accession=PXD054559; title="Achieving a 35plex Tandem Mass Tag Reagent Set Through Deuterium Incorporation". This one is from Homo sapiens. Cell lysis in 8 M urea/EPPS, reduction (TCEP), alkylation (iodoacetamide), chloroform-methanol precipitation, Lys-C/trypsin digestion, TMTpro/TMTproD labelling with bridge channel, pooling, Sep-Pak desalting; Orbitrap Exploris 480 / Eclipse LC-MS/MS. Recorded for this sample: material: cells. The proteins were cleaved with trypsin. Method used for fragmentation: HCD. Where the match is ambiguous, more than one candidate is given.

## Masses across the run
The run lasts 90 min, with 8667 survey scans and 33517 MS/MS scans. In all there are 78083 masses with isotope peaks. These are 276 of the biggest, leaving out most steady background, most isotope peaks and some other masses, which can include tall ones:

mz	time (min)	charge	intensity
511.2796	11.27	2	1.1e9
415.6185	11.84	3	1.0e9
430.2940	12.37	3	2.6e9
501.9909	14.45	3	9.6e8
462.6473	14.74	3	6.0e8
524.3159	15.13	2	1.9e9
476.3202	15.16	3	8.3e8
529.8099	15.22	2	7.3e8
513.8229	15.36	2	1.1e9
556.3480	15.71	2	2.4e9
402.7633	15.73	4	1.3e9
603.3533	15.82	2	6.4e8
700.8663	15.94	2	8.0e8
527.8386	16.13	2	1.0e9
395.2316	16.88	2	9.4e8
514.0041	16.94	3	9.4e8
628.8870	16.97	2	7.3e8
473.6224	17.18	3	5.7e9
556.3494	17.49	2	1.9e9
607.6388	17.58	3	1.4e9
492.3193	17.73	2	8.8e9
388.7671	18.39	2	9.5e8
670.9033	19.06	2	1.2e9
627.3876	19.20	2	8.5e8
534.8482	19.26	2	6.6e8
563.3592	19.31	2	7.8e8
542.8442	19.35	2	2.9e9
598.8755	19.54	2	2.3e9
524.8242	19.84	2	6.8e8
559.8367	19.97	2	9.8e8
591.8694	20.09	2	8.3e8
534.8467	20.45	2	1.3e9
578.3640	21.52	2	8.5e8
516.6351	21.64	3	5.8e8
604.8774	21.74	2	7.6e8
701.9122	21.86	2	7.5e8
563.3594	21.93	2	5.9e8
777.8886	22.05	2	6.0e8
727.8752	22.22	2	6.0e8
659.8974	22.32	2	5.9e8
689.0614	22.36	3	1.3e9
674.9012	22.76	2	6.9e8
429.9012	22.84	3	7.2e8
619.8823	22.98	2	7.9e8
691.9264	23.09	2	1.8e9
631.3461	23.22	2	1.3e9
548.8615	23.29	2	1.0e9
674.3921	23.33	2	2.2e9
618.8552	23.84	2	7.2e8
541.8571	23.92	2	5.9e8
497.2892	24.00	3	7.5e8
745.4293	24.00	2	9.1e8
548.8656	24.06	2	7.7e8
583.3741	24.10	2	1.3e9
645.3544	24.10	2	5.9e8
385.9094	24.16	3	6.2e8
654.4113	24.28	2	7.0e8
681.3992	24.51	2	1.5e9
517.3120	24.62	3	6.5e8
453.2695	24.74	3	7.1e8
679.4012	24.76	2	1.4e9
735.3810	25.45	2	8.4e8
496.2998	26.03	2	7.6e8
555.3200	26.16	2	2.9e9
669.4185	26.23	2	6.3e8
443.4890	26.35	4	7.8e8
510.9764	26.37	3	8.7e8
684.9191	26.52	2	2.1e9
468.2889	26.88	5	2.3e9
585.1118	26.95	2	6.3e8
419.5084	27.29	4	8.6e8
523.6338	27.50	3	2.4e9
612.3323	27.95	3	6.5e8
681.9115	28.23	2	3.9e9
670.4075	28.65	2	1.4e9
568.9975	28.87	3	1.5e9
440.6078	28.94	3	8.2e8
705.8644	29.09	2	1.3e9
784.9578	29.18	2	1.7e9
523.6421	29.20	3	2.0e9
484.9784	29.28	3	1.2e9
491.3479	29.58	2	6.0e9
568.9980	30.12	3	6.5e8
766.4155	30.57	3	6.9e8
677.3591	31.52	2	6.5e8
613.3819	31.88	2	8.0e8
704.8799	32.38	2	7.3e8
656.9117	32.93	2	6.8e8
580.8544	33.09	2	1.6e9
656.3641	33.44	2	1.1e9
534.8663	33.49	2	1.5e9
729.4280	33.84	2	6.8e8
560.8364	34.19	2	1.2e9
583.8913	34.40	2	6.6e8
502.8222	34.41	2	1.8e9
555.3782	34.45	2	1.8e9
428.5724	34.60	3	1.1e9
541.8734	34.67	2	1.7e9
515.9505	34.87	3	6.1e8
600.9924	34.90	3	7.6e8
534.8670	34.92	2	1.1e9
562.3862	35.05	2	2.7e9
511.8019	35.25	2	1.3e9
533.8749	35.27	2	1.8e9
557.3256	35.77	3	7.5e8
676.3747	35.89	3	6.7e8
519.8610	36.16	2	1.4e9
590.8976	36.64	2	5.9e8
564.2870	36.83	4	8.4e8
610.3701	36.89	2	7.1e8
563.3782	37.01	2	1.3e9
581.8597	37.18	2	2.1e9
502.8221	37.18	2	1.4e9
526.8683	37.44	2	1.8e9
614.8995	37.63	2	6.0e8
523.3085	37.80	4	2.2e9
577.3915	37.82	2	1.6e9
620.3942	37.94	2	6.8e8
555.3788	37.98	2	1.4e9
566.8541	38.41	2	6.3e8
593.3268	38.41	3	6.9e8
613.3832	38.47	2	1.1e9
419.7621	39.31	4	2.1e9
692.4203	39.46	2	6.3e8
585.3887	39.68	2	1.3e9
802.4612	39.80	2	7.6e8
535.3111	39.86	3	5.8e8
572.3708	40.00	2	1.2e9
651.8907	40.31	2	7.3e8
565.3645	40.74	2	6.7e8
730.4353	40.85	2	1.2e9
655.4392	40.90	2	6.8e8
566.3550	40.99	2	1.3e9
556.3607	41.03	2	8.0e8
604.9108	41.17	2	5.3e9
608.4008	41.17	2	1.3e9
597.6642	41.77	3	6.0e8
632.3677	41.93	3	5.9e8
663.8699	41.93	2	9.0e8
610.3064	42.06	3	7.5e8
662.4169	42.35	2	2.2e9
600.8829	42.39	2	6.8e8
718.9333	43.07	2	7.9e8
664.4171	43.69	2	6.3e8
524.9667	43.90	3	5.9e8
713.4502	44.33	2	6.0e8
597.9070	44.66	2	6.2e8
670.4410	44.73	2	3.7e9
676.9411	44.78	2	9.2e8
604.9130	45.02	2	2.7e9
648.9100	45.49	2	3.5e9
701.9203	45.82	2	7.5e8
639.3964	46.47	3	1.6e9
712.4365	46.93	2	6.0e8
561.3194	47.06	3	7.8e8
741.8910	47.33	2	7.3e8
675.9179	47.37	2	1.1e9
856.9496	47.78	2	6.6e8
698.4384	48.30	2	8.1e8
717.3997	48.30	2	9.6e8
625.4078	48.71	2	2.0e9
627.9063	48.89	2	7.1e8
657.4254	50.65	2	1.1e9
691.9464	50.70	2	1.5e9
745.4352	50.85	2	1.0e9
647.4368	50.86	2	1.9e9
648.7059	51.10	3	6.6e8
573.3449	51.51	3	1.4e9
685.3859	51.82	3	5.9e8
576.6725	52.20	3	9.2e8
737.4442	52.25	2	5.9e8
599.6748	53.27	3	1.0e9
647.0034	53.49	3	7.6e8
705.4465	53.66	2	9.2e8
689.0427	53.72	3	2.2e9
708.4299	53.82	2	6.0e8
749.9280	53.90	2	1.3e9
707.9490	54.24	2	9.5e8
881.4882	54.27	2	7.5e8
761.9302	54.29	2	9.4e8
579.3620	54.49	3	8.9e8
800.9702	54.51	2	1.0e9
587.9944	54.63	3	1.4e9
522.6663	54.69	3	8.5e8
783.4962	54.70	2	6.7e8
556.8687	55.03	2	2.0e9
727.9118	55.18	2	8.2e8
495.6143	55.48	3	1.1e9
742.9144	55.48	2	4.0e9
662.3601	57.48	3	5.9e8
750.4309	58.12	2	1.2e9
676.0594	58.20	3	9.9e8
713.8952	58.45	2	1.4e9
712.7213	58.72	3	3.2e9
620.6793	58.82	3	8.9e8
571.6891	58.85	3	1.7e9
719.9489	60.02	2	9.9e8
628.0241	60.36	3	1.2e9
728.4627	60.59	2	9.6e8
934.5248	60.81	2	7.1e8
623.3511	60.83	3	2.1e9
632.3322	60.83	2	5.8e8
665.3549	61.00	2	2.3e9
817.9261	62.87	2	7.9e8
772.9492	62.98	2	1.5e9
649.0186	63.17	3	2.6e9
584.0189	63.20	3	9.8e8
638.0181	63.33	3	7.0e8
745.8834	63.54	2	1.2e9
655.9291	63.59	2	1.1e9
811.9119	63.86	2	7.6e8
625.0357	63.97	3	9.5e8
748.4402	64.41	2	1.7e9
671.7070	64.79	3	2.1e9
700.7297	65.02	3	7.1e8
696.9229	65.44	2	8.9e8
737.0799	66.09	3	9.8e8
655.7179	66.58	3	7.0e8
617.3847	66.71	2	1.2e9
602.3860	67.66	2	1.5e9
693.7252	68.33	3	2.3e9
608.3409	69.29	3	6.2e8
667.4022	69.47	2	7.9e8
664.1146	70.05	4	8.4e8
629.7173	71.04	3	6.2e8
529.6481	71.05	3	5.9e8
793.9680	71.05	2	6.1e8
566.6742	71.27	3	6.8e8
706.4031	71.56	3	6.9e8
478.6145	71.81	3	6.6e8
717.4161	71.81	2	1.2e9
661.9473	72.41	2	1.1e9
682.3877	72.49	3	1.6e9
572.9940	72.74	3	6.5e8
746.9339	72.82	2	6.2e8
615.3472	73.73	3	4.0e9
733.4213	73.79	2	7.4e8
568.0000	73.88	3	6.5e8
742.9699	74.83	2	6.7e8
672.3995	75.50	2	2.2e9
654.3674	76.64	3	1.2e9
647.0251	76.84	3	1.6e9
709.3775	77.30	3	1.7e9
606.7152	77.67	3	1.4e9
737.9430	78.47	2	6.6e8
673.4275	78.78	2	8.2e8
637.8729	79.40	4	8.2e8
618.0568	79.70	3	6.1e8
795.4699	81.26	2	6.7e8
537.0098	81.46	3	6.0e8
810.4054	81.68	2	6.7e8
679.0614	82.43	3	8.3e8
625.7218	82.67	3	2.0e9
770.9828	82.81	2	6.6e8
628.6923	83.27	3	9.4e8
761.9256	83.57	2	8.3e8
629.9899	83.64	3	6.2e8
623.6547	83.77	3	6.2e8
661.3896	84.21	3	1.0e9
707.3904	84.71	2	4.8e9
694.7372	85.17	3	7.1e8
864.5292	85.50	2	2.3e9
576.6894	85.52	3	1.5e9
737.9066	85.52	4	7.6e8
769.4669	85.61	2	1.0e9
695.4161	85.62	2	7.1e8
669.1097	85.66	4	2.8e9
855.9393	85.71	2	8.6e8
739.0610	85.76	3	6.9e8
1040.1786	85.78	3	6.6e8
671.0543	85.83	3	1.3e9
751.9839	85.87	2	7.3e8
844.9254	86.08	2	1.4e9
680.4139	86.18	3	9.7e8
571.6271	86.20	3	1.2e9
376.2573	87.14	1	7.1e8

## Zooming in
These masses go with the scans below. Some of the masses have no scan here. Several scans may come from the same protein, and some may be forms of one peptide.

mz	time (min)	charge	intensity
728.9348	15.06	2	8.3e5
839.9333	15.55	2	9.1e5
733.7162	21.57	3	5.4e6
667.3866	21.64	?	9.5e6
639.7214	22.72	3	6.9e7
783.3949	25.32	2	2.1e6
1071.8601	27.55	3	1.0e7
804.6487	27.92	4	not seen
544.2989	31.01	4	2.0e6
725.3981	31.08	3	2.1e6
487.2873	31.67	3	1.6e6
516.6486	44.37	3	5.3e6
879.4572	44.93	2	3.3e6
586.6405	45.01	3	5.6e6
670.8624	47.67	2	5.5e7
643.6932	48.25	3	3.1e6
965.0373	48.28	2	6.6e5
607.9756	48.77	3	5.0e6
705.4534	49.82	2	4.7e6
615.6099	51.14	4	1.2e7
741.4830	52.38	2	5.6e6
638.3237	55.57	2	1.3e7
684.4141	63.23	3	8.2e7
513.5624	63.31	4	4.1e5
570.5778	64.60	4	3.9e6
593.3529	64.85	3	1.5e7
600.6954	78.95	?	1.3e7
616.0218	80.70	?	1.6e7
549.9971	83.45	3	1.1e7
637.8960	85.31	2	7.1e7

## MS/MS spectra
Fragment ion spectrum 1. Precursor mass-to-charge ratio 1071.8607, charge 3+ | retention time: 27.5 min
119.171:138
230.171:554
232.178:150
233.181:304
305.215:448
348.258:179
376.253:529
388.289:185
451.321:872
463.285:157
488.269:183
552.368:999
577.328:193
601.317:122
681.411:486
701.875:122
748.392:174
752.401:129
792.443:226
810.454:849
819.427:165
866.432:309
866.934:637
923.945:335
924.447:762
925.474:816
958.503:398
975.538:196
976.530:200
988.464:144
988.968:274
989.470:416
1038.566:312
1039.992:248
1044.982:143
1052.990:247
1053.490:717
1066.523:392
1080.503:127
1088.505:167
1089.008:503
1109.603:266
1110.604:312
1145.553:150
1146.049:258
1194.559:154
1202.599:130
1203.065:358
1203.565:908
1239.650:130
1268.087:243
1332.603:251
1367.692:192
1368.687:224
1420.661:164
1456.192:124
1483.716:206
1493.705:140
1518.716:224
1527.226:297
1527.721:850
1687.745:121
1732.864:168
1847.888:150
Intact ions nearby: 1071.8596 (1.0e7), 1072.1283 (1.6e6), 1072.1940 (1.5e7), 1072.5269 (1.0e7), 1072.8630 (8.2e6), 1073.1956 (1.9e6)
Putative peptide: (+304.21)-ASNGNARPETVTNDDEEALDEETK(+304.21)
Probability: 0.99
Labelled peaks:
| m/z | ion |
|---|---|
| 305.215 | cleaved tag |
| 348.258 | a1 |
| 376.253 | b1 |
| 451.321 | y1 |
| 463.285 | b2 |
| 488.269 | b7 2+ |
| 552.368 | y2 |
| 577.328 | b3 |
| 601.317 | b9 2+ |
| 681.411 | y3 |
| 748.392 | b5 |
| 792.443 | y4-H2O |
| 810.454 | y4 |
| 819.427 | b6 |
| 866.432 | b14 2+ |
| 866.934 | b14 2+ isotope |
| 923.945 | b15 2+ |
| 925.474 | y5 |
| 958.503 | b7-NH3 |
| 975.538 | b7 |
| 988.464 | b16 2+ |
| 988.968 | b16 2+ isotope |
| 989.470 | b16 2+ 2nd isotope |
| 1038.566 | y6 |
| 1052.990 | b17 2+ |
| 1088.505 | b18 2+ |
| 1109.603 | y7 |
| 1110.604 | y7 isotope |
| 1367.692 | y9 |
| 1368.687 | y9 isotope |

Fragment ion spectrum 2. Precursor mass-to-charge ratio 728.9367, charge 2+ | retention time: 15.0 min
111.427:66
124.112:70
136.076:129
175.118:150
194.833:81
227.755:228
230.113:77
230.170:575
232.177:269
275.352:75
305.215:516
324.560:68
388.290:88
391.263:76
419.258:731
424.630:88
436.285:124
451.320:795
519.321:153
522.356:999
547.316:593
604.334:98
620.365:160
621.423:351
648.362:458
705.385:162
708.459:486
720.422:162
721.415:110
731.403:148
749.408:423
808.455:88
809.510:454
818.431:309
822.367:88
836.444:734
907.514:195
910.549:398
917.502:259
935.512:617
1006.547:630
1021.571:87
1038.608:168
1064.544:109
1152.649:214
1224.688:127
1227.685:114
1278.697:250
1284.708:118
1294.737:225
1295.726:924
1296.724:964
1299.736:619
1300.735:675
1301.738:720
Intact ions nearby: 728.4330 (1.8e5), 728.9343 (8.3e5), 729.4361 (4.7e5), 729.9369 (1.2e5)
Putative peptide: (+304.21)-NQTTSVAK(+304.21)
Probability: 0.99
Labelled peaks:
| m/z | ion |
|---|---|
| 230.113 | int(QT) |
| 305.215 | cleaved tag |
| 391.263 | a1 |
| 419.258 | b1 |
| 451.320 | y1 |
| 519.321 | a2 |
| 522.356 | y2 |
| 547.316 | b2 |
| 620.365 | a3 |
| 621.423 | y3 |
| 648.362 | b3 |
| 708.459 | y4 |
| 720.422 | precursor-NH3 2+ |
| 721.415 | a4 |
| 731.403 | b4-H2O |
| 749.408 | b4 |
| 809.510 | y5 |
| 818.431 | b5-H2O |
| 836.444 | b5 |
| 907.514 | a6 |
| 910.549 | y6 |
| 917.502 | b6-H2O |
| 935.512 | b6 |
| 1006.547 | b7 |
| 1021.571 | y7-NH3 |
| 1038.608 | y7 |

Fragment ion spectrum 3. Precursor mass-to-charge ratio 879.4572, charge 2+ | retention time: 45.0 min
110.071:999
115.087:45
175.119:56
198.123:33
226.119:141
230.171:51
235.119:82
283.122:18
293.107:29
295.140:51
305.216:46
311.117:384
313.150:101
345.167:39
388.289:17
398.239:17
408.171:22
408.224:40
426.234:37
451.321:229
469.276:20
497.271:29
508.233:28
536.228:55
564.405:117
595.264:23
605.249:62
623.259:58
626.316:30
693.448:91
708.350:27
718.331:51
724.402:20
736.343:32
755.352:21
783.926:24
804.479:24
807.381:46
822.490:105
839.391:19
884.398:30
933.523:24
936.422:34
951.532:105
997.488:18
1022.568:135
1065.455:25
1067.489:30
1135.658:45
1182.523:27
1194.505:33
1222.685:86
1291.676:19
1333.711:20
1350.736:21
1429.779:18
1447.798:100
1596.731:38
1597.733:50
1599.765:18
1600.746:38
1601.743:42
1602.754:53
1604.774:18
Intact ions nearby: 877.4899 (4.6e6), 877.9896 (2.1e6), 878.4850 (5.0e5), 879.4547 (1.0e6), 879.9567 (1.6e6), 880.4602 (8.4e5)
Putative peptide: (+42.01)-MHPQSLAEEEIK(+304.21)
Probability: 0.99
Labelled peaks:
| m/z | ion |
|---|---|
| 110.071 | imm(H) |
| 198.123 | int(PQ-CO) |
| 226.119 | int(PQ) |
| 235.119 | int(HP) |
| 283.122 | a2 |
| 293.107 | b2-H2O |
| 295.140 | int(PQS-H2O) |
| 305.216 | cleaved tag |
| 311.117 | b2 |
| 313.150 | int(PQS) |
| 408.171 | b3 |
| 426.234 | int(PQSL) |
| 451.321 | y1 |
| 497.271 | int(PQSLA) |
| 508.233 | a4 |
| 536.228 | b4 |
| 564.405 | y2 |
| 595.264 | a5 |
| 605.249 | b5-H2O |
| 623.259 | b5 |
| 626.316 | int(PQSLAE) |
| 693.448 | y3 |
| 708.350 | a6 |
| 718.331 | b6-H2O |
| 724.402 | y10 2+ |
| 736.343 | b6 |
| 783.926 | y11-H2O 2+ |
| 804.479 | y4-H2O |
| 807.381 | b7 |
| 822.490 | y4 |
| 933.523 | y5-H2O |
| 936.422 | b8 |
| 951.532 | y5 |
| 1022.568 | y6 |
| 1135.658 | y7 |
| 1194.505 | b10 |
| 1222.685 | y8 |
| 1333.711 | y9-NH3 |
| 1350.736 | y9 |
| 1429.779 | y10-H2O |
| 1447.798 | y10 |

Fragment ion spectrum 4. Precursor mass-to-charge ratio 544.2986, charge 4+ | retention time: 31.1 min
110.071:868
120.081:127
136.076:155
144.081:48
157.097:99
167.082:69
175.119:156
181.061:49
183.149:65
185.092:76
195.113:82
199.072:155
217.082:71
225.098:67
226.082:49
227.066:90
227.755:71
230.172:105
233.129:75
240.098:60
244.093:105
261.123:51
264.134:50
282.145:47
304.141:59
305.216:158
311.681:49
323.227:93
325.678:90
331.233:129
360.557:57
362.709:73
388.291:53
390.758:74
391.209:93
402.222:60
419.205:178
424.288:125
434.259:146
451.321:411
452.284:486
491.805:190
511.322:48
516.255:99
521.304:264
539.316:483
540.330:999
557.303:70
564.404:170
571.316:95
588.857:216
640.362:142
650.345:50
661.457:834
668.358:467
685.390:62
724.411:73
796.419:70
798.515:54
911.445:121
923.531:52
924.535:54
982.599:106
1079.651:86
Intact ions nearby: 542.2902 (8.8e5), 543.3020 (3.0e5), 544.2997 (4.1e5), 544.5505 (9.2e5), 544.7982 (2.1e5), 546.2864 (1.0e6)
Putative peptide: (+304.21)-FSEQDSPPPSHPLK(+304.21)
Probability: 0.99
Labelled peaks:
| m/z | ion |
|---|---|
| 110.071 | imm(H) |
| 120.081 | imm(F) |
| 157.097 | int(SP-CO) |
| 167.082 | int(SP-H2O) |
| 185.092 | int(SP) |
| 195.113 | int(PP) |
| 199.072 | int(SE-H2O) |
| 217.082 | int(SE) |
| 225.098 | int(SH) |
| 244.093 | int(QD) |
| 264.134 | int(SPP-H2O) |
| 282.145 | int(SPP) |
| 305.216 | cleaved tag |
| 331.233 | y3 2+ |
| 360.557 | y7 3+ |
| 419.205 | int(PPSH) |
| 424.288 | a1 |
| 451.321 | y1 |
| 452.284 | b1 |
| 491.805 | y6 2+ |
| 511.322 | a2 |
| 516.255 | int(PPPSH) |
| 521.304 | b2-H2O |
| 539.316 | b2 |
| 540.330 | y7 2+ |
| 564.404 | y2 |
| 588.857 | y8 2+ |
| 640.362 | a3 |
| 650.345 | b3-H2O |
| 661.457 | y3 |
| 668.358 | b3 |
| 796.419 | b4 |
| 798.515 | y4 |
| 911.445 | b5 |
| 982.599 | y6 |
| 1079.651 | y7 |

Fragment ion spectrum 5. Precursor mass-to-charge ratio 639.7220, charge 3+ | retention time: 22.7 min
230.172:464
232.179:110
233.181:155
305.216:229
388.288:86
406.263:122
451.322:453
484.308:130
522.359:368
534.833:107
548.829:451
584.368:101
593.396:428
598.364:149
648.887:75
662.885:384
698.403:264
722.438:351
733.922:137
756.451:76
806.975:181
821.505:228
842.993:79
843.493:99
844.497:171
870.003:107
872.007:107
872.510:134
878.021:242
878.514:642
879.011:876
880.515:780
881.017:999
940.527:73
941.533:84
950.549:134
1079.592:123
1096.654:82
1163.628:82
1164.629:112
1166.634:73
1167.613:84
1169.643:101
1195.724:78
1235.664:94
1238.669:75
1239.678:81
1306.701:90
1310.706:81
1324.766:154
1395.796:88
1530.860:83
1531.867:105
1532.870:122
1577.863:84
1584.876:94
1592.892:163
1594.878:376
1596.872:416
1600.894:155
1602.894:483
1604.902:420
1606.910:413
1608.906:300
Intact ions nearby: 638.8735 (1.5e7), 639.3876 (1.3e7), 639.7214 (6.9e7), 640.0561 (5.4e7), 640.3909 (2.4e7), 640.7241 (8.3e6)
Putative peptide: (+304.21)-TK(+304.21)EEVEAAK(+304.21)
Probability: 0.99
Labelled peaks:
| m/z | ion |
|---|---|
| 305.216 | cleaved tag |
| 406.263 | b1 |
| 451.322 | y1 |
| 484.308 | b3 2+ |
| 522.359 | y2 |
| 548.829 | b4 2+ |
| 593.396 | y3 |
| 598.364 | b5 2+ |
| 662.885 | b6 2+ |
| 698.403 | b7 2+ |
| 722.438 | y4 |
| 733.922 | b8 2+ |
| 756.451 | y8 2+ |
| 821.505 | y5 |
| 950.549 | y6 |
| 1079.592 | y7 |
| 1096.654 | b4 |
| 1195.724 | b5 |
| 1324.766 | b6 |
| 1395.796 | b7 |

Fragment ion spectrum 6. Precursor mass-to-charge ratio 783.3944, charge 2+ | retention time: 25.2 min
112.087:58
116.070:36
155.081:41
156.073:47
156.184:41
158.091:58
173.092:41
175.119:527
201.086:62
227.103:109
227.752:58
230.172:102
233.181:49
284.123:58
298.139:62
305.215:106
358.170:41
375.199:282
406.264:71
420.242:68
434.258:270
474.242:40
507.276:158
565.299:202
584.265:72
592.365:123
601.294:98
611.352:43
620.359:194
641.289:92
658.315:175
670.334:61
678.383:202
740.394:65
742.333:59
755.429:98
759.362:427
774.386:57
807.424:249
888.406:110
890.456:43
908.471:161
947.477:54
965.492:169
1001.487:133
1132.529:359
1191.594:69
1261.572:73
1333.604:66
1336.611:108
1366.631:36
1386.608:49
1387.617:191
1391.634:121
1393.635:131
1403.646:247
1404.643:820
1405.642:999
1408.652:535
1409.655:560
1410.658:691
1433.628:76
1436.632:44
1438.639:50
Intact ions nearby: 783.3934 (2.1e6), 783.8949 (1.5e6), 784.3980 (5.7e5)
Putative peptide: (+304.21)-EMLETGPEAER
Probability: 0.99
Labelled peaks:
| m/z | ion |
|---|---|
| 112.087 | imm(R-NH3) |
| 158.091 | y1-NH3 |
| 175.119 | y1 |
| 284.123 | int(GPE) |
| 298.139 | int(PEA) |
| 305.215 | cleaved tag |
| 358.170 | y3-NH3 |
| 375.199 | y3 |
| 406.264 | a1 |
| 434.258 | b1 |
| 565.299 | b2 |
| 584.265 | y5-NH3 |
| 601.294 | y5 |
| 641.289 | y6-NH3 |
| 658.315 | y6 |
| 678.383 | b3 |
| 742.333 | y7-NH3 |
| 759.362 | y7 |
| 774.386 | precursor-H2O 2+ |
| 807.424 | b4 |
| 888.406 | y8 |
| 890.456 | b5-H2O |
| 908.471 | b5 |
| 947.477 | b6-H2O |
| 965.492 | b6 |
| 1001.487 | y9 |
| 1132.529 | y10 |
| 1191.594 | b8 |

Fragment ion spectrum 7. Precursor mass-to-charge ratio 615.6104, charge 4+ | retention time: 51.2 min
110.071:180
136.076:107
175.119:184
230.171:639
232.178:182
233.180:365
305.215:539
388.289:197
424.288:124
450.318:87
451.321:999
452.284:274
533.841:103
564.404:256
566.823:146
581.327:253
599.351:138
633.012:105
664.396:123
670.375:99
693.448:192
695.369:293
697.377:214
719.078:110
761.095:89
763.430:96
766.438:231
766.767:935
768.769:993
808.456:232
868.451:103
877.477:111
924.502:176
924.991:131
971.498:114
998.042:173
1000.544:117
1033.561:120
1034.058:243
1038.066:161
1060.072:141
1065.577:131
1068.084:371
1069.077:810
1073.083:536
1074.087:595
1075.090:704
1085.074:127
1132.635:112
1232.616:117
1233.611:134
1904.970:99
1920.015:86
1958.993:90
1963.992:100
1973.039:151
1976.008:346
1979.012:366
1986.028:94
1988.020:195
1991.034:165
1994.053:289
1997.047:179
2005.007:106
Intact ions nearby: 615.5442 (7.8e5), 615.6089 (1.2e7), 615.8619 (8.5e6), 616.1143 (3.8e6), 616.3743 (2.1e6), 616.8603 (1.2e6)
Putative peptide: not identified

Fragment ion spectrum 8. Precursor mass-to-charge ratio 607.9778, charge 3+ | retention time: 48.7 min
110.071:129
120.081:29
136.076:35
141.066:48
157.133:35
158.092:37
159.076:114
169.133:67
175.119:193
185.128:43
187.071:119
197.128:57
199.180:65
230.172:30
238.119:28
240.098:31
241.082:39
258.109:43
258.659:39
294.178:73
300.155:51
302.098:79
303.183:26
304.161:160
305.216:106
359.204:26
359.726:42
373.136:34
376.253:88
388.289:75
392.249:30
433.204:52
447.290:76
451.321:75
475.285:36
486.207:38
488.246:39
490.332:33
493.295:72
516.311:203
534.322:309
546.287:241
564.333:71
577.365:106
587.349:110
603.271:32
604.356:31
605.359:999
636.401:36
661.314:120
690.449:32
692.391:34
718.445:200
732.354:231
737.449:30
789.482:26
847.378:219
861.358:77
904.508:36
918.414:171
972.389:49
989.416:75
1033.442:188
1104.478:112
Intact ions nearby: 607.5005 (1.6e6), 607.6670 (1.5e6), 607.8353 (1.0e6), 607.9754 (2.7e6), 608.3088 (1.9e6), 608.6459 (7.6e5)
Putative peptide: (+304.21)-AASALADADADLEER
Probability: 0.99
Labelled peaks:
| m/z | ion |
|---|---|
| 141.066 | int(AS-H2O) |
| 157.133 | int(AL-CO) |
| 158.092 | y1-NH3 |
| 159.076 | int(AS) |
| 175.119 | y1 |
| 185.128 | int(AL) |
| 187.071 | int(AD) |
| 258.109 | int(ADA) |
| 300.155 | int(LAD) |
| 302.098 | int(DAD) |
| 304.161 | y2 |
| 305.216 | cleaved tag |
| 373.136 | int(ADAD) |
| 376.253 | b1 |
| 433.204 | y3 |
| 447.290 | b2 |
| 516.311 | b3-H2O |
| 534.322 | b3 |
| 546.287 | y4 |
| 577.365 | a4 |
| 587.349 | b4-H2O |
| 605.359 | b4 |
| 661.314 | y5 |
| 690.449 | a5 |
| 718.445 | b5 |
| 732.354 | y6 |
| 789.482 | b6 |
| 847.378 | y7 |
| 904.508 | b7 |
| 918.414 | y8 |
| 1033.442 | y9 |
| 1104.478 | y10 |

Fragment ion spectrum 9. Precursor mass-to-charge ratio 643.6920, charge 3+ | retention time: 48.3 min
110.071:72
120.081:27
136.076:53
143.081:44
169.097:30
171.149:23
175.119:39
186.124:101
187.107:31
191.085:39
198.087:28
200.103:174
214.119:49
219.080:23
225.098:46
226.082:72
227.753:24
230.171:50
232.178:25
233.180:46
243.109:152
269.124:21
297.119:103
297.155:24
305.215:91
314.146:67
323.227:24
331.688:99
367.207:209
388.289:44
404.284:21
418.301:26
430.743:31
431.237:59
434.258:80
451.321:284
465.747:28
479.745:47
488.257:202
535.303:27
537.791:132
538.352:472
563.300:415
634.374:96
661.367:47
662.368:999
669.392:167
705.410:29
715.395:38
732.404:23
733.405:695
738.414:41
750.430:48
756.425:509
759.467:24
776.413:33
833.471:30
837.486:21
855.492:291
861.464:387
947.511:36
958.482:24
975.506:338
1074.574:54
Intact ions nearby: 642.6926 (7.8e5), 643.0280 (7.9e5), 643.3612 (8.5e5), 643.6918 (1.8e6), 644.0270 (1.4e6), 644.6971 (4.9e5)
Putative peptide: (+304.21)-EEVAQNVVSMSK(+304.21)
Probability: 0.99
Labelled peaks:
| m/z | ion |
|---|---|
| 169.097 | int(VS-H2O) |
| 186.124 | int(NV-CO) |
| 187.107 | int(VS) |
| 191.085 | int(SM-CO) |
| 200.103 | int(AQ) |
| 214.119 | int(NV) |
| 219.080 | int(SM) |
| 243.109 | int(QN) |
| 305.215 | cleaved tag |
| 314.146 | int(AQN) |
| 434.258 | b1 |
| 451.321 | y1 |
| 535.303 | a2 |
| 538.352 | y2 |
| 563.300 | b2 |
| 634.374 | a3 |
| 662.368 | b3 |
| 669.392 | y3 |
| 705.410 | a4 |
| 715.395 | b4-H2O |
| 733.405 | b4 |
| 738.414 | y4-H2O |
| 756.425 | y4 |
| 833.471 | a5 |
| 837.486 | y5-H2O |
| 855.492 | y5 |
| 861.464 | b5 |
| 947.511 | a6 |
| 958.482 | b6-NH3 |
| 975.506 | b6 |
| 1074.574 | b7 |

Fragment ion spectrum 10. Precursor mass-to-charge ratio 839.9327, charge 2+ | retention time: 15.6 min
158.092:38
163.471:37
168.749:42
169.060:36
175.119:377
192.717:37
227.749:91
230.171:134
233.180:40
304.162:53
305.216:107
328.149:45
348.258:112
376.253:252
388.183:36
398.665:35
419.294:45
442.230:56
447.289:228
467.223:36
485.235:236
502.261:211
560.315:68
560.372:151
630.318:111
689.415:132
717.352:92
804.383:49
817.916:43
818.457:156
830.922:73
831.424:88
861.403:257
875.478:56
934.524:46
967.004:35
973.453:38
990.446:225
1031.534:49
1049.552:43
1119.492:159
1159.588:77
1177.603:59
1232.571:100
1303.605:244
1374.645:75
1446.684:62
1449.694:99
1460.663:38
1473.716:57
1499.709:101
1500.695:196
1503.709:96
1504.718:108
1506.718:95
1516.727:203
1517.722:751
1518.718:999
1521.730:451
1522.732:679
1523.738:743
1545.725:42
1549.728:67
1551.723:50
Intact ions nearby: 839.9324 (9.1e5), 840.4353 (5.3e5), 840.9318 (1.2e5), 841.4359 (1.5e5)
Putative peptide: (+304.21)-AALEEGSSQPTER
Probability: 0.99
Labelled peaks:
| m/z | ion |
|---|---|
| 158.092 | y1-NH3 |
| 175.119 | y1 |
| 304.162 | y2 |
| 305.216 | cleaved tag |
| 328.149 | int(PTE) |
| 348.258 | a1 |
| 376.253 | b1 |
| 388.183 | y3-NH3 |
| 419.294 | a2 |
| 447.289 | b2 |
| 485.235 | y4-NH3 |
| 502.261 | y4 |
| 560.372 | b3 |
| 630.318 | y5 |
| 689.415 | b4 |
| 717.352 | y6 |
| 804.383 | y7 |
| 818.457 | b5 |
| 830.922 | precursor-H2O 2+ |
| 831.424 | precursor-NH3 2+ |
| 861.403 | y8 |
| 875.478 | b6 |
| 990.446 | y9 |
| 1031.534 | b8-H2O |
| 1049.552 | b8 |
| 1119.492 | y10 |
| 1159.588 | b9-H2O |
| 1177.603 | b9 |
| 1232.571 | y11 |
| 1303.605 | y12 |

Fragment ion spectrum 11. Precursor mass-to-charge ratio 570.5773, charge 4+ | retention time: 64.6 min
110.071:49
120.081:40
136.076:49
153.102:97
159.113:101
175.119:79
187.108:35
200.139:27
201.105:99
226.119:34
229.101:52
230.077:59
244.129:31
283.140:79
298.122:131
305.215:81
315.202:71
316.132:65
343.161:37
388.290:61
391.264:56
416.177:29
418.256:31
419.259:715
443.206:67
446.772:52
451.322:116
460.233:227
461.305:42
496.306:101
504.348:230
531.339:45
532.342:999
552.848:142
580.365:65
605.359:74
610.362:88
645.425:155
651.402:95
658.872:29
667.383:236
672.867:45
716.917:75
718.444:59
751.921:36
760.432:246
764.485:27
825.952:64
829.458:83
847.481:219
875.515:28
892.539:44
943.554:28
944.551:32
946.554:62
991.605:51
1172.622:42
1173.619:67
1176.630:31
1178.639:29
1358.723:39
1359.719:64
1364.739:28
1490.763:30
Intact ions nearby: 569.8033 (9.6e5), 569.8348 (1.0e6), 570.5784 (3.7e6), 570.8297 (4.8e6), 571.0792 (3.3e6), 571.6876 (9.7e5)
Putative peptide: (+304.21)-NIPMSVNDIVK(+304.21)PGMR
Probability: 0.99
Labelled peaks:
| m/z | ion |
|---|---|
| 159.113 | int(SV-CO) |
| 175.119 | y1 |
| 187.108 | int(SV) |
| 201.105 | int(PM-CO) |
| 229.101 | int(PM) |
| 230.077 | int(ND) |
| 298.122 | int(PMS-H2O) |
| 305.215 | cleaved tag |
| 316.132 | int(PMS) |
| 343.161 | int(NDI) |
| 391.264 | a1 |
| 416.177 | int(SVND) |
| 419.259 | b1 |
| 443.206 | y4-NH3 |
| 446.772 | y5 2+ |
| 460.233 | y4 |
| 496.306 | y6 2+ |
| 504.348 | a2 |
| 532.342 | b2 |
| 552.848 | y7 2+ |
| 610.362 | y8 2+ |
| 658.872 | y9-NH3 2+ |
| 667.383 | y9 2+ |
| 716.917 | y10 2+ |
| 751.921 | y11-NH3 2+ |
| 760.432 | b4 |
| 825.952 | y12 2+ |
| 829.458 | b5-H2O |
| 875.515 | y5-NH3 |
| 892.539 | y5 |
| 991.605 | y6 |

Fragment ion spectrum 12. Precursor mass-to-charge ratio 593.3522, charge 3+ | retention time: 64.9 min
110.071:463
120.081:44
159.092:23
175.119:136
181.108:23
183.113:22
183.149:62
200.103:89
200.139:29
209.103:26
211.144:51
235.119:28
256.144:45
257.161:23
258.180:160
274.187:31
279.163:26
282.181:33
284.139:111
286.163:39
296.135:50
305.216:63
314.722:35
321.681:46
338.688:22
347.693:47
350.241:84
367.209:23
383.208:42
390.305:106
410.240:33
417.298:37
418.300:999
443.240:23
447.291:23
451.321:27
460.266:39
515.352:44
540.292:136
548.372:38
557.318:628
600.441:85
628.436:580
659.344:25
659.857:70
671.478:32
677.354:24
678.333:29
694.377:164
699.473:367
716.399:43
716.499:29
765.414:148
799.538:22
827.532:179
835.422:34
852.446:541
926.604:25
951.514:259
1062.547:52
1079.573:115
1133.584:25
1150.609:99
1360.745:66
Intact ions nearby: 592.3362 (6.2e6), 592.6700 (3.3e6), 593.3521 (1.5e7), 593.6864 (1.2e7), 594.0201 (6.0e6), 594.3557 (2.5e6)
Putative peptide: (+304.21)-LPLAQVSAHPWVR
Probability: 0.99
Labelled peaks:
| m/z | ion |
|---|---|
| 110.071 | imm(H) |
| 159.092 | imm(W) |
| 175.119 | y1 |
| 181.108 | int(AH-CO) |
| 183.149 | int(PL-CO) |
| 200.103 | int(AQ) |
| 209.103 | int(AH) |
| 211.144 | int(PL) |
| 235.119 | int(HP) |
| 256.144 | int(PW-CO) |
| 257.161 | y2-NH3 |
| 274.187 | y2 |
| 279.163 | y4 2+ |
| 282.181 | int(PLA) |
| 284.139 | int(PW) |
| 296.135 | int(SAH) |
| 305.216 | cleaved tag |
| 347.693 | y5 2+ |
| 383.208 | y6 2+ |
| 390.305 | a1 |
| 410.240 | int(PLAQ) |
| 418.300 | b1 |
| 443.240 | y3-NH3 |
| 460.266 | y3 |
| 515.352 | b2 |
| 540.292 | y9 2+ |
| 557.318 | y4 |
| 600.441 | a3 |
| 628.436 | b3 |
| 671.478 | a4 |
| 677.354 | y5-NH3 |
| 694.377 | y5 |
| 699.473 | b4 |
| 765.414 | y6 |
| 799.538 | a5 |
| 827.532 | b5 |
| 835.422 | y7-NH3 |
| 852.446 | y7 |
| 926.604 | b6 |
| 951.514 | y8 |
| 1062.547 | y9-NH3 |
| 1079.573 | y9 |
| 1133.584 | y10-NH3 |
| 1150.609 | y10 |
| 1360.745 | y12 |

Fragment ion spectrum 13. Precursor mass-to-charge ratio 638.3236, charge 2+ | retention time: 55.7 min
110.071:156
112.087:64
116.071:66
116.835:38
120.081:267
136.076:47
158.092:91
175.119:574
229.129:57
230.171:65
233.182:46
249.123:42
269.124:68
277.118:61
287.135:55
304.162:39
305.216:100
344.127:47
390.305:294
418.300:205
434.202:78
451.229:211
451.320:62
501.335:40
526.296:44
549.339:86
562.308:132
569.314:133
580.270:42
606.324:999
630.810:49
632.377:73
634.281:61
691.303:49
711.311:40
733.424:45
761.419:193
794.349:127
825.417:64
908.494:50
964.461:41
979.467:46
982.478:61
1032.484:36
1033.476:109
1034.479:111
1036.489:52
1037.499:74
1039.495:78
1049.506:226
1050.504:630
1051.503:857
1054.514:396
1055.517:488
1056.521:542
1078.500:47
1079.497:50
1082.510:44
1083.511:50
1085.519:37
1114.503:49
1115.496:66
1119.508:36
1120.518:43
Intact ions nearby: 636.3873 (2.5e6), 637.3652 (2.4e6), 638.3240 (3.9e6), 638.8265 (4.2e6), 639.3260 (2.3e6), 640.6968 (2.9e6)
Putative peptide: (+304.21)-IMM(+15.99)EFER
Probability: 0.60
Other candidates: (+304.21)-IM(+15.99)MEFER [0.35]
Labelled peaks (top candidate):
| m/z | ion |
|---|---|
| 112.087 | imm(R-NH3) |
| 120.081 | imm(F) |
| 158.092 | y1-NH3 |
| 175.119 | y1 |
| 287.135 | y2-NH3 |
| 304.162 | y2 |
| 305.216 | cleaved tag |
| 390.305 | a1 |
| 418.300 | b1 |
| 434.202 | y3-NH3 |
| 451.229 | y3 |
| 549.339 | b2 |
| 580.270 | y4 |
| 606.324 | precursor-CH4SO 2+ |
| 632.377 | b3-CH4SO |
| 761.419 | b4-CH4SO |
| 794.349 | y6-CH4SO |
| 825.417 | b4 |
| 1083.511 | b6-H2O |

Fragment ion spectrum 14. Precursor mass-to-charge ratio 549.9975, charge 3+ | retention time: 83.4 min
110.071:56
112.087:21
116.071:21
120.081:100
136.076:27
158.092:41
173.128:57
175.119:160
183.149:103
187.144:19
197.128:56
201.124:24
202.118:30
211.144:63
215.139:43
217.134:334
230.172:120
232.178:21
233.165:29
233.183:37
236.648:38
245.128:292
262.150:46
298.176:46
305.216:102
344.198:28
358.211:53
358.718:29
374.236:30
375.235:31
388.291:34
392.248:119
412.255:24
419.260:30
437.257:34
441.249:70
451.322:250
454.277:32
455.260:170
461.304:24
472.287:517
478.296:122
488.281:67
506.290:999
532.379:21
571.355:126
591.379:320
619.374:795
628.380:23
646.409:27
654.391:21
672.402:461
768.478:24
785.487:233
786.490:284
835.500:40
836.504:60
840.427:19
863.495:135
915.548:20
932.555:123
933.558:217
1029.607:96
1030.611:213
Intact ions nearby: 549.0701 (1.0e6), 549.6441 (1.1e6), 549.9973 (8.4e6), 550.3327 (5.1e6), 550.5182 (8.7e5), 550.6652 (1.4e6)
Putative peptide: (+304.21)-SNIPFITVPLSR
Probability: 0.99
Labelled peaks:
| m/z | ion |
|---|---|
| 112.087 | imm(R-NH3) |
| 120.081 | imm(F) |
| 158.092 | y1-NH3 |
| 173.128 | int(TV-CO) |
| 175.119 | y1 |
| 183.149 | int(IP-CO) |
| 187.144 | int(IT-CO) |
| 197.128 | int(VP) |
| 201.124 | int(TV) |
| 211.144 | int(IP) |
| 215.139 | int(IT) |
| 217.134 | int(PF-CO) |
| 236.648 | y4 2+ |
| 245.128 | int(PF) |
| 262.150 | y2 |
| 298.176 | int(TVP) |
| 305.216 | cleaved tag |
| 358.211 | y3-NH3 |
| 375.235 | y3 |
| 392.248 | b1 |
| 454.277 | y4-H2O |
| 455.260 | y4-NH3 |
| 472.287 | y4 |
| 478.296 | a2 |
| 488.281 | b2-H2O |
| 506.290 | b2 |
| 571.355 | y5 |
| 591.379 | a3 |
| 619.374 | b3 |
| 654.391 | y6-H2O |
| 672.402 | y6 |
| 785.487 | y7 |
| 835.500 | a5 |
| 863.495 | b5 |
| 932.555 | y8 |
| 1029.607 | y9 |

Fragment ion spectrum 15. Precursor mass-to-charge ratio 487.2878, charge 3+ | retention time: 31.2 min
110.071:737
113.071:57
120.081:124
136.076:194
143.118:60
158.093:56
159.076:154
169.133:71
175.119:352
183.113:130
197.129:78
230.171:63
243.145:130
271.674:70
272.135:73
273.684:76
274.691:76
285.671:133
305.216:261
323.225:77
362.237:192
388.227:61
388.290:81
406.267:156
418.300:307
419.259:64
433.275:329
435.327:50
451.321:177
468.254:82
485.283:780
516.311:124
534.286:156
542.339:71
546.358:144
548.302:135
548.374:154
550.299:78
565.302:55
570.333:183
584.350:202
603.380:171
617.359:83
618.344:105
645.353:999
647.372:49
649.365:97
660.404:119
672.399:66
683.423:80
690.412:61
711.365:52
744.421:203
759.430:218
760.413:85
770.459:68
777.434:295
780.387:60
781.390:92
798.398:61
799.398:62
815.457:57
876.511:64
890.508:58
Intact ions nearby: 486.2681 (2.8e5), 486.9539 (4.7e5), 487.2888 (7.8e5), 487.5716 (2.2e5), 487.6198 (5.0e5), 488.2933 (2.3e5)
Putative peptide: (+304.21)-LQGSSVVPVNR
Probability: 0.90
Labelled peaks:
| m/z | ion |
|---|---|
| 158.093 | y1-NH3 |
| 175.119 | y1 |
| 243.145 | y4 2+ |
| 272.135 | y2-NH3 |
| 305.216 | cleaved tag |
| 388.227 | y3 |
| 418.300 | b1 |
| 468.254 | y4-NH3 |
| 485.283 | y4 |
| 546.358 | b2 |
| 584.350 | y5 |
| 603.380 | b3 |
| 672.399 | b4-H2O |
| 683.423 | y6 |
| 690.412 | b4 |
| 759.430 | b5-H2O |
| 760.413 | b5-NH3 |
| 770.459 | y7 |
| 777.434 | b5 |
| 876.511 | b6 |

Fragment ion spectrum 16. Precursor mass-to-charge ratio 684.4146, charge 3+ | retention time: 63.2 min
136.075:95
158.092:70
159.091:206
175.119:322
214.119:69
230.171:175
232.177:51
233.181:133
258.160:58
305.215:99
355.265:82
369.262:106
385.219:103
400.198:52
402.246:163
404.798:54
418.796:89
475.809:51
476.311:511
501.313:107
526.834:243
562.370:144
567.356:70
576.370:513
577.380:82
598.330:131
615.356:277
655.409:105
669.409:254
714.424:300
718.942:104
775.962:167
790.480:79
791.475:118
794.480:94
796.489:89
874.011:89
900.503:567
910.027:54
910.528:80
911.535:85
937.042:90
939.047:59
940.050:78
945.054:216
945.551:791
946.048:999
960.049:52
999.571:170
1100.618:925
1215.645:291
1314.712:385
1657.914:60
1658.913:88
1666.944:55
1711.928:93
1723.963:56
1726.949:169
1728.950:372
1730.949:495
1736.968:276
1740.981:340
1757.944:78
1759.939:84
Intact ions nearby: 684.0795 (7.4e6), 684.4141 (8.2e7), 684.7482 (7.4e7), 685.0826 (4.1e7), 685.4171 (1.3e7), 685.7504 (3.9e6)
Putative peptide: (+304.21)-K(+304.21)VDTVWVNVGGLR
Probability: 0.99
Labelled peaks:
| m/z | ion |
|---|---|
| 158.092 | y1-NH3 |
| 159.091 | imm(W) |
| 175.119 | y1 |
| 214.119 | int(VN) |
| 305.215 | cleaved tag |
| 369.262 | b1 2+ |
| 385.219 | y4-NH3 |
| 400.198 | int(WVN) |
| 402.246 | y4 |
| 418.796 | b2 2+ |
| 476.311 | b3 2+ |
| 501.313 | y5 |
| 526.834 | b4 2+ |
| 567.356 | b5-H2O 2+ |
| 576.370 | b5 2+ |
| 598.330 | y6-NH3 |
| 615.356 | y6 |
| 669.409 | b6 2+ |
| 714.424 | y7 |
| 718.942 | b7 2+ |
| 775.962 | b8 2+ |
| 874.011 | b11-NH3 2+ |
| 900.503 | y8 |
| 999.571 | y9 |
| 1100.618 | y10 |
| 1215.645 | y11 |
| 1314.712 | y12 |

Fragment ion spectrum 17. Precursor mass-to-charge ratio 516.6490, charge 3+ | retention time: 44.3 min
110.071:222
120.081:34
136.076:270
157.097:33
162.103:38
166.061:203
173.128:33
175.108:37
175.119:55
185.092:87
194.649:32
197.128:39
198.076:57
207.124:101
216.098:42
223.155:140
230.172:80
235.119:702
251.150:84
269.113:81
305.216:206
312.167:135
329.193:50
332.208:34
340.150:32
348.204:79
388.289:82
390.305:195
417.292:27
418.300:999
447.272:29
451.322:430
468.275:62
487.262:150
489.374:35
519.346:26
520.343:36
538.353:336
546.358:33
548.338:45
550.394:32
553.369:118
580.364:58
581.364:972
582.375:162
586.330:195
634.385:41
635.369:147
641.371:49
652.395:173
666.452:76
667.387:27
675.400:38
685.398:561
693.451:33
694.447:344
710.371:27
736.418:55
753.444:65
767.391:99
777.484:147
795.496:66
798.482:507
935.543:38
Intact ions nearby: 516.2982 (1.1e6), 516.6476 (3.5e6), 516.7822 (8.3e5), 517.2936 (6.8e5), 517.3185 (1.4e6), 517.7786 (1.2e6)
Putative peptide: (+304.21)-LYLTTNSK(+304.21)
Probability: 0.99
Labelled peaks:
| m/z | ion |
|---|---|
| 136.076 | imm(Y) |
| 216.098 | int(TN) |
| 305.216 | cleaved tag |
| 390.305 | a1 |
| 418.300 | b1 |
| 451.322 | y1 |
| 520.343 | y2-H2O |
| 538.353 | y2 |
| 553.369 | a2 |
| 581.364 | b2 |
| 634.385 | y3-H2O |
| 635.369 | y3-NH3 |
| 652.395 | y3 |
| 666.452 | a3 |
| 694.447 | b3 |
| 736.418 | y4-NH3 |
| 753.444 | y4 |
| 777.484 | b4-H2O |
| 795.496 | b4 |

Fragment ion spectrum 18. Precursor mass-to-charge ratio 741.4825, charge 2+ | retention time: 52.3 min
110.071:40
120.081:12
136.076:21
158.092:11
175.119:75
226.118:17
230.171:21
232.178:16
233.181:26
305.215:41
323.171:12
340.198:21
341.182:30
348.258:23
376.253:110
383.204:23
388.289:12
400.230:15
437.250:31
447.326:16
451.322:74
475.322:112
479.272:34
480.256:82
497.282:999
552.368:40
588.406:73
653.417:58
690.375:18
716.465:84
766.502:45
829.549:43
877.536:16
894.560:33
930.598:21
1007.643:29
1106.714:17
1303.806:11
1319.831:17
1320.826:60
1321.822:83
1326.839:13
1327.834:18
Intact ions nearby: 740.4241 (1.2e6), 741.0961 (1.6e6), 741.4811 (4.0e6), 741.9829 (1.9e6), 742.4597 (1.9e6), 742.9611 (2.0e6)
Putative peptide: (+304.21)-AVIQLTTK(+304.21)
Probability: 0.99
Labelled peaks:
| m/z | ion |
|---|---|
| 305.215 | cleaved tag |
| 348.258 | a1 |
| 376.253 | b1 |
| 447.326 | a2 |
| 451.322 | y1 |
| 475.322 | b2 |
| 552.368 | y2 |
| 588.406 | b3 |
| 653.417 | y3 |
| 716.465 | b4 |
| 766.502 | y4 |
| 829.549 | b5 |
| 877.536 | y5-NH3 |
| 894.560 | y5 |
| 930.598 | b6 |
| 1007.643 | y6 |
| 1106.714 | y7 |

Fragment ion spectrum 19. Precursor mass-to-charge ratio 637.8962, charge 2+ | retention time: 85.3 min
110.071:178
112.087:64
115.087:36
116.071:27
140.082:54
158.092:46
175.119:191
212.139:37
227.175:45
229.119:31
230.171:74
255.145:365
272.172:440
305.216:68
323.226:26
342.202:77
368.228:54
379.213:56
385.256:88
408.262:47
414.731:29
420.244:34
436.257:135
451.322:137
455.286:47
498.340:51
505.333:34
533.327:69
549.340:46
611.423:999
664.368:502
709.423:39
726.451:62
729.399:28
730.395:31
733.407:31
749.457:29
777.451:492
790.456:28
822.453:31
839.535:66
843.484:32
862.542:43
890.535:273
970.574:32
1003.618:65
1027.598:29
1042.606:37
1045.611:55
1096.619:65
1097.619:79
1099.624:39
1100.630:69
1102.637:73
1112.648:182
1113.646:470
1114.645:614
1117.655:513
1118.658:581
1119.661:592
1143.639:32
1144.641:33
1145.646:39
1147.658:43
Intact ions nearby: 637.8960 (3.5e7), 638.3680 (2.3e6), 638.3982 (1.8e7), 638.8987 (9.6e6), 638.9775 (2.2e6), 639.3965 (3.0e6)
Putative peptide: (+304.21)-MIDLIIPR
Probability: 0.99
Labelled peaks:
| m/z | ion |
|---|---|
| 112.087 | imm(R-NH3) |
| 158.092 | y1-NH3 |
| 175.119 | y1 |
| 227.175 | int(LI) |
| 229.119 | int(ID) |
| 255.145 | y2-NH3 |
| 272.172 | y2 |
| 305.216 | cleaved tag |
| 342.202 | int(IDL) |
| 368.228 | y3-NH3 |
| 385.256 | y3 |
| 408.262 | a1 |
| 436.257 | b1 |
| 455.286 | int(IDLI) |
| 498.340 | y4 |
| 549.340 | b2 |
| 611.423 | y5 |
| 664.368 | b3 |
| 709.423 | y6-NH3 |
| 726.451 | y6 |
| 749.457 | a4 |
| 777.451 | b4 |
| 839.535 | y7 |
| 862.542 | a5 |
| 890.535 | b5 |
| 1003.618 | b6 |

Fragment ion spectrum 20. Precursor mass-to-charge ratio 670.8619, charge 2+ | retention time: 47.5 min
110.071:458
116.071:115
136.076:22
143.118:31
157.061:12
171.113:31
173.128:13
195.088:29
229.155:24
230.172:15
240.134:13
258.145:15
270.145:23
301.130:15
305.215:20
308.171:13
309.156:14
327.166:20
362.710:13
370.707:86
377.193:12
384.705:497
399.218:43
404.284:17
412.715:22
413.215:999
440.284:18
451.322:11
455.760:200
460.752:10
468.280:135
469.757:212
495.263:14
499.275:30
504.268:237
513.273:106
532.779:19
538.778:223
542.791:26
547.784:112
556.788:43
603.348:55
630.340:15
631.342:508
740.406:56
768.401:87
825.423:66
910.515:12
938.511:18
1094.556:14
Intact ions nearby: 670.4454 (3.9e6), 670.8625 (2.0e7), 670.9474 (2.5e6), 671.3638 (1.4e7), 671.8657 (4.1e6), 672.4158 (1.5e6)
Putative peptide: (+304.21)-YYHGLSSLP
Probability: 0.99
Labelled peaks:
| m/z | ion |
|---|---|
| 110.071 | imm(H) |
| 116.071 | y1 |
| 136.076 | imm(Y) |
| 143.118 | int(GL-CO) |
| 171.113 | int(GL) |
| 195.088 | int(HG) |
| 229.155 | y2 |
| 240.134 | int(GLS-H2O) |
| 258.145 | int(GLS) |
| 301.130 | int(YH) |
| 305.215 | cleaved tag |
| 308.171 | int(HGL) |
| 413.215 | b4 2+ |
| 440.284 | a1 |
| 460.752 | b5-H2O 2+ |
| 468.280 | b1 |
| 469.757 | b5 2+ |
| 504.268 | b6-H2O 2+ |
| 513.273 | b6 2+ |
| 547.784 | b7-H2O 2+ |
| 556.788 | b7 2+ |
| 603.348 | a2 |
| 631.342 | b2 |
| 740.406 | a3 |
| 768.401 | b3 |
| 825.423 | b4 |
| 910.515 | a5 |
| 938.511 | b5 |
| 1094.556 | b7-H2O |

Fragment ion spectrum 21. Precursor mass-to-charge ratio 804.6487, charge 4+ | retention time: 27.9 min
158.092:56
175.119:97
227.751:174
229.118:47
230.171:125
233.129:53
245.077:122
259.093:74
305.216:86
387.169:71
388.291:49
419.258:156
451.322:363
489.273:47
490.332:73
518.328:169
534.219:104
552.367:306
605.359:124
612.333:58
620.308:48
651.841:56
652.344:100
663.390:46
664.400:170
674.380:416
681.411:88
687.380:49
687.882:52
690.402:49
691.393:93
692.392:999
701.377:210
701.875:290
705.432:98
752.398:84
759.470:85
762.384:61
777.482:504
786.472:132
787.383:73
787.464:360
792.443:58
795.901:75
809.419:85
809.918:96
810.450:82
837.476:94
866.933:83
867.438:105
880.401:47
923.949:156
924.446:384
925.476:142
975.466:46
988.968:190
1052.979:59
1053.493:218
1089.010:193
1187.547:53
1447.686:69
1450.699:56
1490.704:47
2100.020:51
Putative peptide: (+304.21)-ASN(+0.98)GNARPETVTNDDEEALDEETK(+304.21) at M+1
Probability: 0.55
Other candidates: (+304.21)-ASNGNARPETVTN(+0.98)DDEEALDEETK(+304.21) at M+1 [0.25]; (+304.21)-ASNGN(+0.98)ARPETVTNDDEEALDEETK(+304.21) at M+1 [0.05]
Labelled peaks (top candidate):
| m/z | ion |
|---|---|
| 305.216 | cleaved tag |
| 451.322 | y1 |
| 552.367 | y2 |
| 652.344 | b10 2+ |
| 664.400 | y3-NH3 |
| 681.411 | y3 |
| 701.875 | b11 2+ |
| 752.398 | b12 2+ |
| 792.443 | y4-H2O |
| 809.419 | b13 2+ |
| 809.918 | b13 2+ isotope |
| 810.450 | y4 |
| 866.933 | b14 2+ |
| 867.438 | b14 2+ isotope |
| 924.446 | b15 2+ |
| 925.476 | y5 |
| 988.968 | b16 2+ |
| 1053.493 | b17 2+ |
| 1089.010 | b18 2+ |

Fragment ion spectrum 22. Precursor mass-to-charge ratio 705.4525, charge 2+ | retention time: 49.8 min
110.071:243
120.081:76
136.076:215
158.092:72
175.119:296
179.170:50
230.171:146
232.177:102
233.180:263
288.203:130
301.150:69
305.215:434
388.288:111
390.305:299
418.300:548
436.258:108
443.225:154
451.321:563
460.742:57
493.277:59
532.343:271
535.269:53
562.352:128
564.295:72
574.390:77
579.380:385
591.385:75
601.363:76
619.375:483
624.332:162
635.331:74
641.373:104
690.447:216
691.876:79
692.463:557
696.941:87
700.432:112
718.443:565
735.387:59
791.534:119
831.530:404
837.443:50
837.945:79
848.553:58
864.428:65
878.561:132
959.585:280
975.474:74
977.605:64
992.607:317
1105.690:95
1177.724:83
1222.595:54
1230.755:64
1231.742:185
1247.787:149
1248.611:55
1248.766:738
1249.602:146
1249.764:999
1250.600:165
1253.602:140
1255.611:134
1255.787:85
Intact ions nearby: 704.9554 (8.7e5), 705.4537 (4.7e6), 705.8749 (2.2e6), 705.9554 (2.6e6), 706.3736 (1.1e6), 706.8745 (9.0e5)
Putative peptide: (+304.21)-INSVLQK(+304.21)
Probability: 0.99
Labelled peaks:
| m/z | ion |
|---|---|
| 301.150 | int(NSV) |
| 305.215 | cleaved tag |
| 390.305 | a1 |
| 418.300 | b1 |
| 451.321 | y1 |
| 532.343 | b2 |
| 562.352 | y2-NH3 |
| 579.380 | y2 |
| 591.385 | a3 |
| 601.363 | b3-H2O |
| 619.375 | b3 |
| 690.447 | a4 |
| 692.463 | y3 |
| 696.941 | precursor-NH3 2+ |
| 700.432 | b4-H2O |
| 718.443 | b4 |
| 791.534 | y4 |
| 831.530 | b5 |
| 878.561 | y5 |
| 959.585 | b6 |
| 992.607 | y6 |

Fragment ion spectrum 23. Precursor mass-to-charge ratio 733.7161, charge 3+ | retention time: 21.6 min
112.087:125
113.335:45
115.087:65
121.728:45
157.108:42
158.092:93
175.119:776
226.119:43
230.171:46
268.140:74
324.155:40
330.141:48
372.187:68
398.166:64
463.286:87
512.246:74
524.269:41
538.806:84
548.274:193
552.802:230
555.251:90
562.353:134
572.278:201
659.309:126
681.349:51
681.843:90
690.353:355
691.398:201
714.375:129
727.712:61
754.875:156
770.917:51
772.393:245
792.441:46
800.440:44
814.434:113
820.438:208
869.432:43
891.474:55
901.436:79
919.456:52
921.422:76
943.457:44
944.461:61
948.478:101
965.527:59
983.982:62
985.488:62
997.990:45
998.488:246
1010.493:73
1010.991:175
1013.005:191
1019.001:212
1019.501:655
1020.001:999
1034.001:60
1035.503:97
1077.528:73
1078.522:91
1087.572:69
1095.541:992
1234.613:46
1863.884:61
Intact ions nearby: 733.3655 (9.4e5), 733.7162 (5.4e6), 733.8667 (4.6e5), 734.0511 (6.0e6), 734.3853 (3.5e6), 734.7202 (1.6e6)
Putative peptide: (+304.21)-GTVEEQRPPELSPGAGDR
Probability: 0.99
Labelled peaks:
| m/z | ion |
|---|---|
| 112.087 | imm(R-NH3) |
| 157.108 | y1-H2O |
| 158.092 | y1-NH3 |
| 175.119 | y1 |
| 226.119 | int(PGA) |
| 324.155 | int(PPE) |
| 330.141 | y3-NH3 |
| 398.166 | int(PGAGD) |
| 463.286 | b2 |
| 524.269 | int(PPELS) |
| 548.274 | y11 2+ |
| 552.802 | b7 2+ |
| 555.251 | y6-NH3 |
| 562.353 | b3 |
| 572.278 | y6 |
| 659.309 | y7 |
| 681.349 | y13-H2O 2+ |
| 681.843 | y13-NH3 2+ |
| 690.353 | y13 2+ |
| 691.398 | b4 |
| 714.375 | b10 2+ |
| 727.712 | precursor-H2O 3+ |
| 754.875 | y14 2+ |
| 770.917 | b11 2+ |
| 772.393 | y8 |
| 792.441 | a5 |
| 814.434 | b12 2+ |
| 820.438 | b5 |
| 891.474 | b14 2+ |
| 901.436 | y9 |
| 919.456 | y17 2+ |
| 998.488 | y10 |
| 1013.005 | b17 2+ |
| 1077.528 | y11-H2O |
| 1078.522 | y11-NH3 |
| 1087.572 | b7-NH3 |
| 1095.541 | y11 |
| 1234.613 | y12-NH3 |

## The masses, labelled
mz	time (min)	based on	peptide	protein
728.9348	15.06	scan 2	(+304.21)-NQTTSVAK(+304.21)	NUP54
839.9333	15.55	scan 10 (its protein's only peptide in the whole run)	(+304.21)-AALEEGSSQPTER	TUBGCP6 (rests on one peptide)
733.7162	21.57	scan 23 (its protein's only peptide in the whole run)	(+304.21)-GTVEEQRPPELSPGAGDR	LRCH4 (rests on one peptide)
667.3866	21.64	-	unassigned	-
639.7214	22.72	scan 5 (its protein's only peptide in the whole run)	(+304.21)-TK(+304.21)EEVEAAK(+304.21)	UBXN4 (rests on one peptide)
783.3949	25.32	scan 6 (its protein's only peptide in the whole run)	(+304.21)-EMLETGPEAER	DDX11 (or a close relative) (rests on one peptide)
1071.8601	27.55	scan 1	(+304.21)-ASNGNARPETVTNDDEEALDEETK(+304.21)	RBM25
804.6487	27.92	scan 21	(+304.21)-ASN(+0.98)GNARPETVTNDDEEALDEETK(+304.21) at M+1 (uncertain)	RBM25
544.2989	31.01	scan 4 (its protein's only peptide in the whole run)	(+304.21)-FSEQDSPPPSHPLK(+304.21)	USP20 (rests on one peptide)
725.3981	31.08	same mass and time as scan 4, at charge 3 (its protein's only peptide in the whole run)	(+304.21)-FSEQDSPPPSHPLK(+304.21)	USP20 (rests on one peptide)
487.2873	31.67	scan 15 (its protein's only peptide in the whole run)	(+304.21)-LQGSSVVPVNR	NUDT18 (rests on one peptide)
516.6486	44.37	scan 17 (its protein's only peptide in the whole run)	(+304.21)-LYLTTNSK(+304.21)	YEATS2 (rests on one peptide)
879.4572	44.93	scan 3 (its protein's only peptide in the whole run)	(+42.01)-MHPQSLAEEEIK(+304.21)	ZMYND8 (or a close relative) (rests on one peptide)
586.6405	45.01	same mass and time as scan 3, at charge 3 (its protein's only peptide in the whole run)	(+42.01)-MHPQSLAEEEIK(+304.21)	ZMYND8 (or a close relative) (rests on one peptide)
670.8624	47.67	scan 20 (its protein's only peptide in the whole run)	(+304.21)-YYHGLSSLP	CHCHD10 (rests on one peptide)
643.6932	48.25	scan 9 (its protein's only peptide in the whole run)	(+304.21)-EEVAQNVVSMSK(+304.21)	NMI (rests on one peptide)
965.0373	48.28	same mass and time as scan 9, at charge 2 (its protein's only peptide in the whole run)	(+304.21)-EEVAQNVVSMSK(+304.21)	NMI (rests on one peptide)
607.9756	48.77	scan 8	(+304.21)-AASALADADADLEER	CHMP2A
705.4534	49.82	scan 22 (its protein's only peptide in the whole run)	(+304.21)-INSVLQK(+304.21)	ANO1 (rests on one peptide)
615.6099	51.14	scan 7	unassigned	-
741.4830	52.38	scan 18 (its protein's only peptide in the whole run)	(+304.21)-AVIQLTTK(+304.21)	HID1 (rests on one peptide)
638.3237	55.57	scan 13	(+304.21)-IMM(+15.99)EFER (site uncertain)	CHMP2A
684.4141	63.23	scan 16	(+304.21)-K(+304.21)VDTVWVNVGGLR	THUMPD3
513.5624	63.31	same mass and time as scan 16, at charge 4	(+304.21)-K(+304.21)VDTVWVNVGGLR	THUMPD3
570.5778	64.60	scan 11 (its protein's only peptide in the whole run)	(+304.21)-NIPMSVNDIVK(+304.21)PGMR	DNAJB4 (rests on one peptide)
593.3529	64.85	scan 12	(+304.21)-LPLAQVSAHPWVR	AURKB
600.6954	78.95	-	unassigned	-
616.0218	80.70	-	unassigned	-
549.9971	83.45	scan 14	(+304.21)-SNIPFITVPLSR	ALDH18A1
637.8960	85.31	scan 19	(+304.21)-MIDLIIPR	ALDH18A1

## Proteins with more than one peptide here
- Scans 8 and 13: 2 peptides of Charged multivesicular body protein 2a (CHMP2A, O43633). These scans cover residues 125-131 and 201-215 of its 222 residues.
- Scans 14 and 19: 2 peptides of Delta-1-pyrroline-5-carboxylate synthase (ALDH18A1, P54886). These scans cover residues 44-55 and 551-558 of its 795 residues.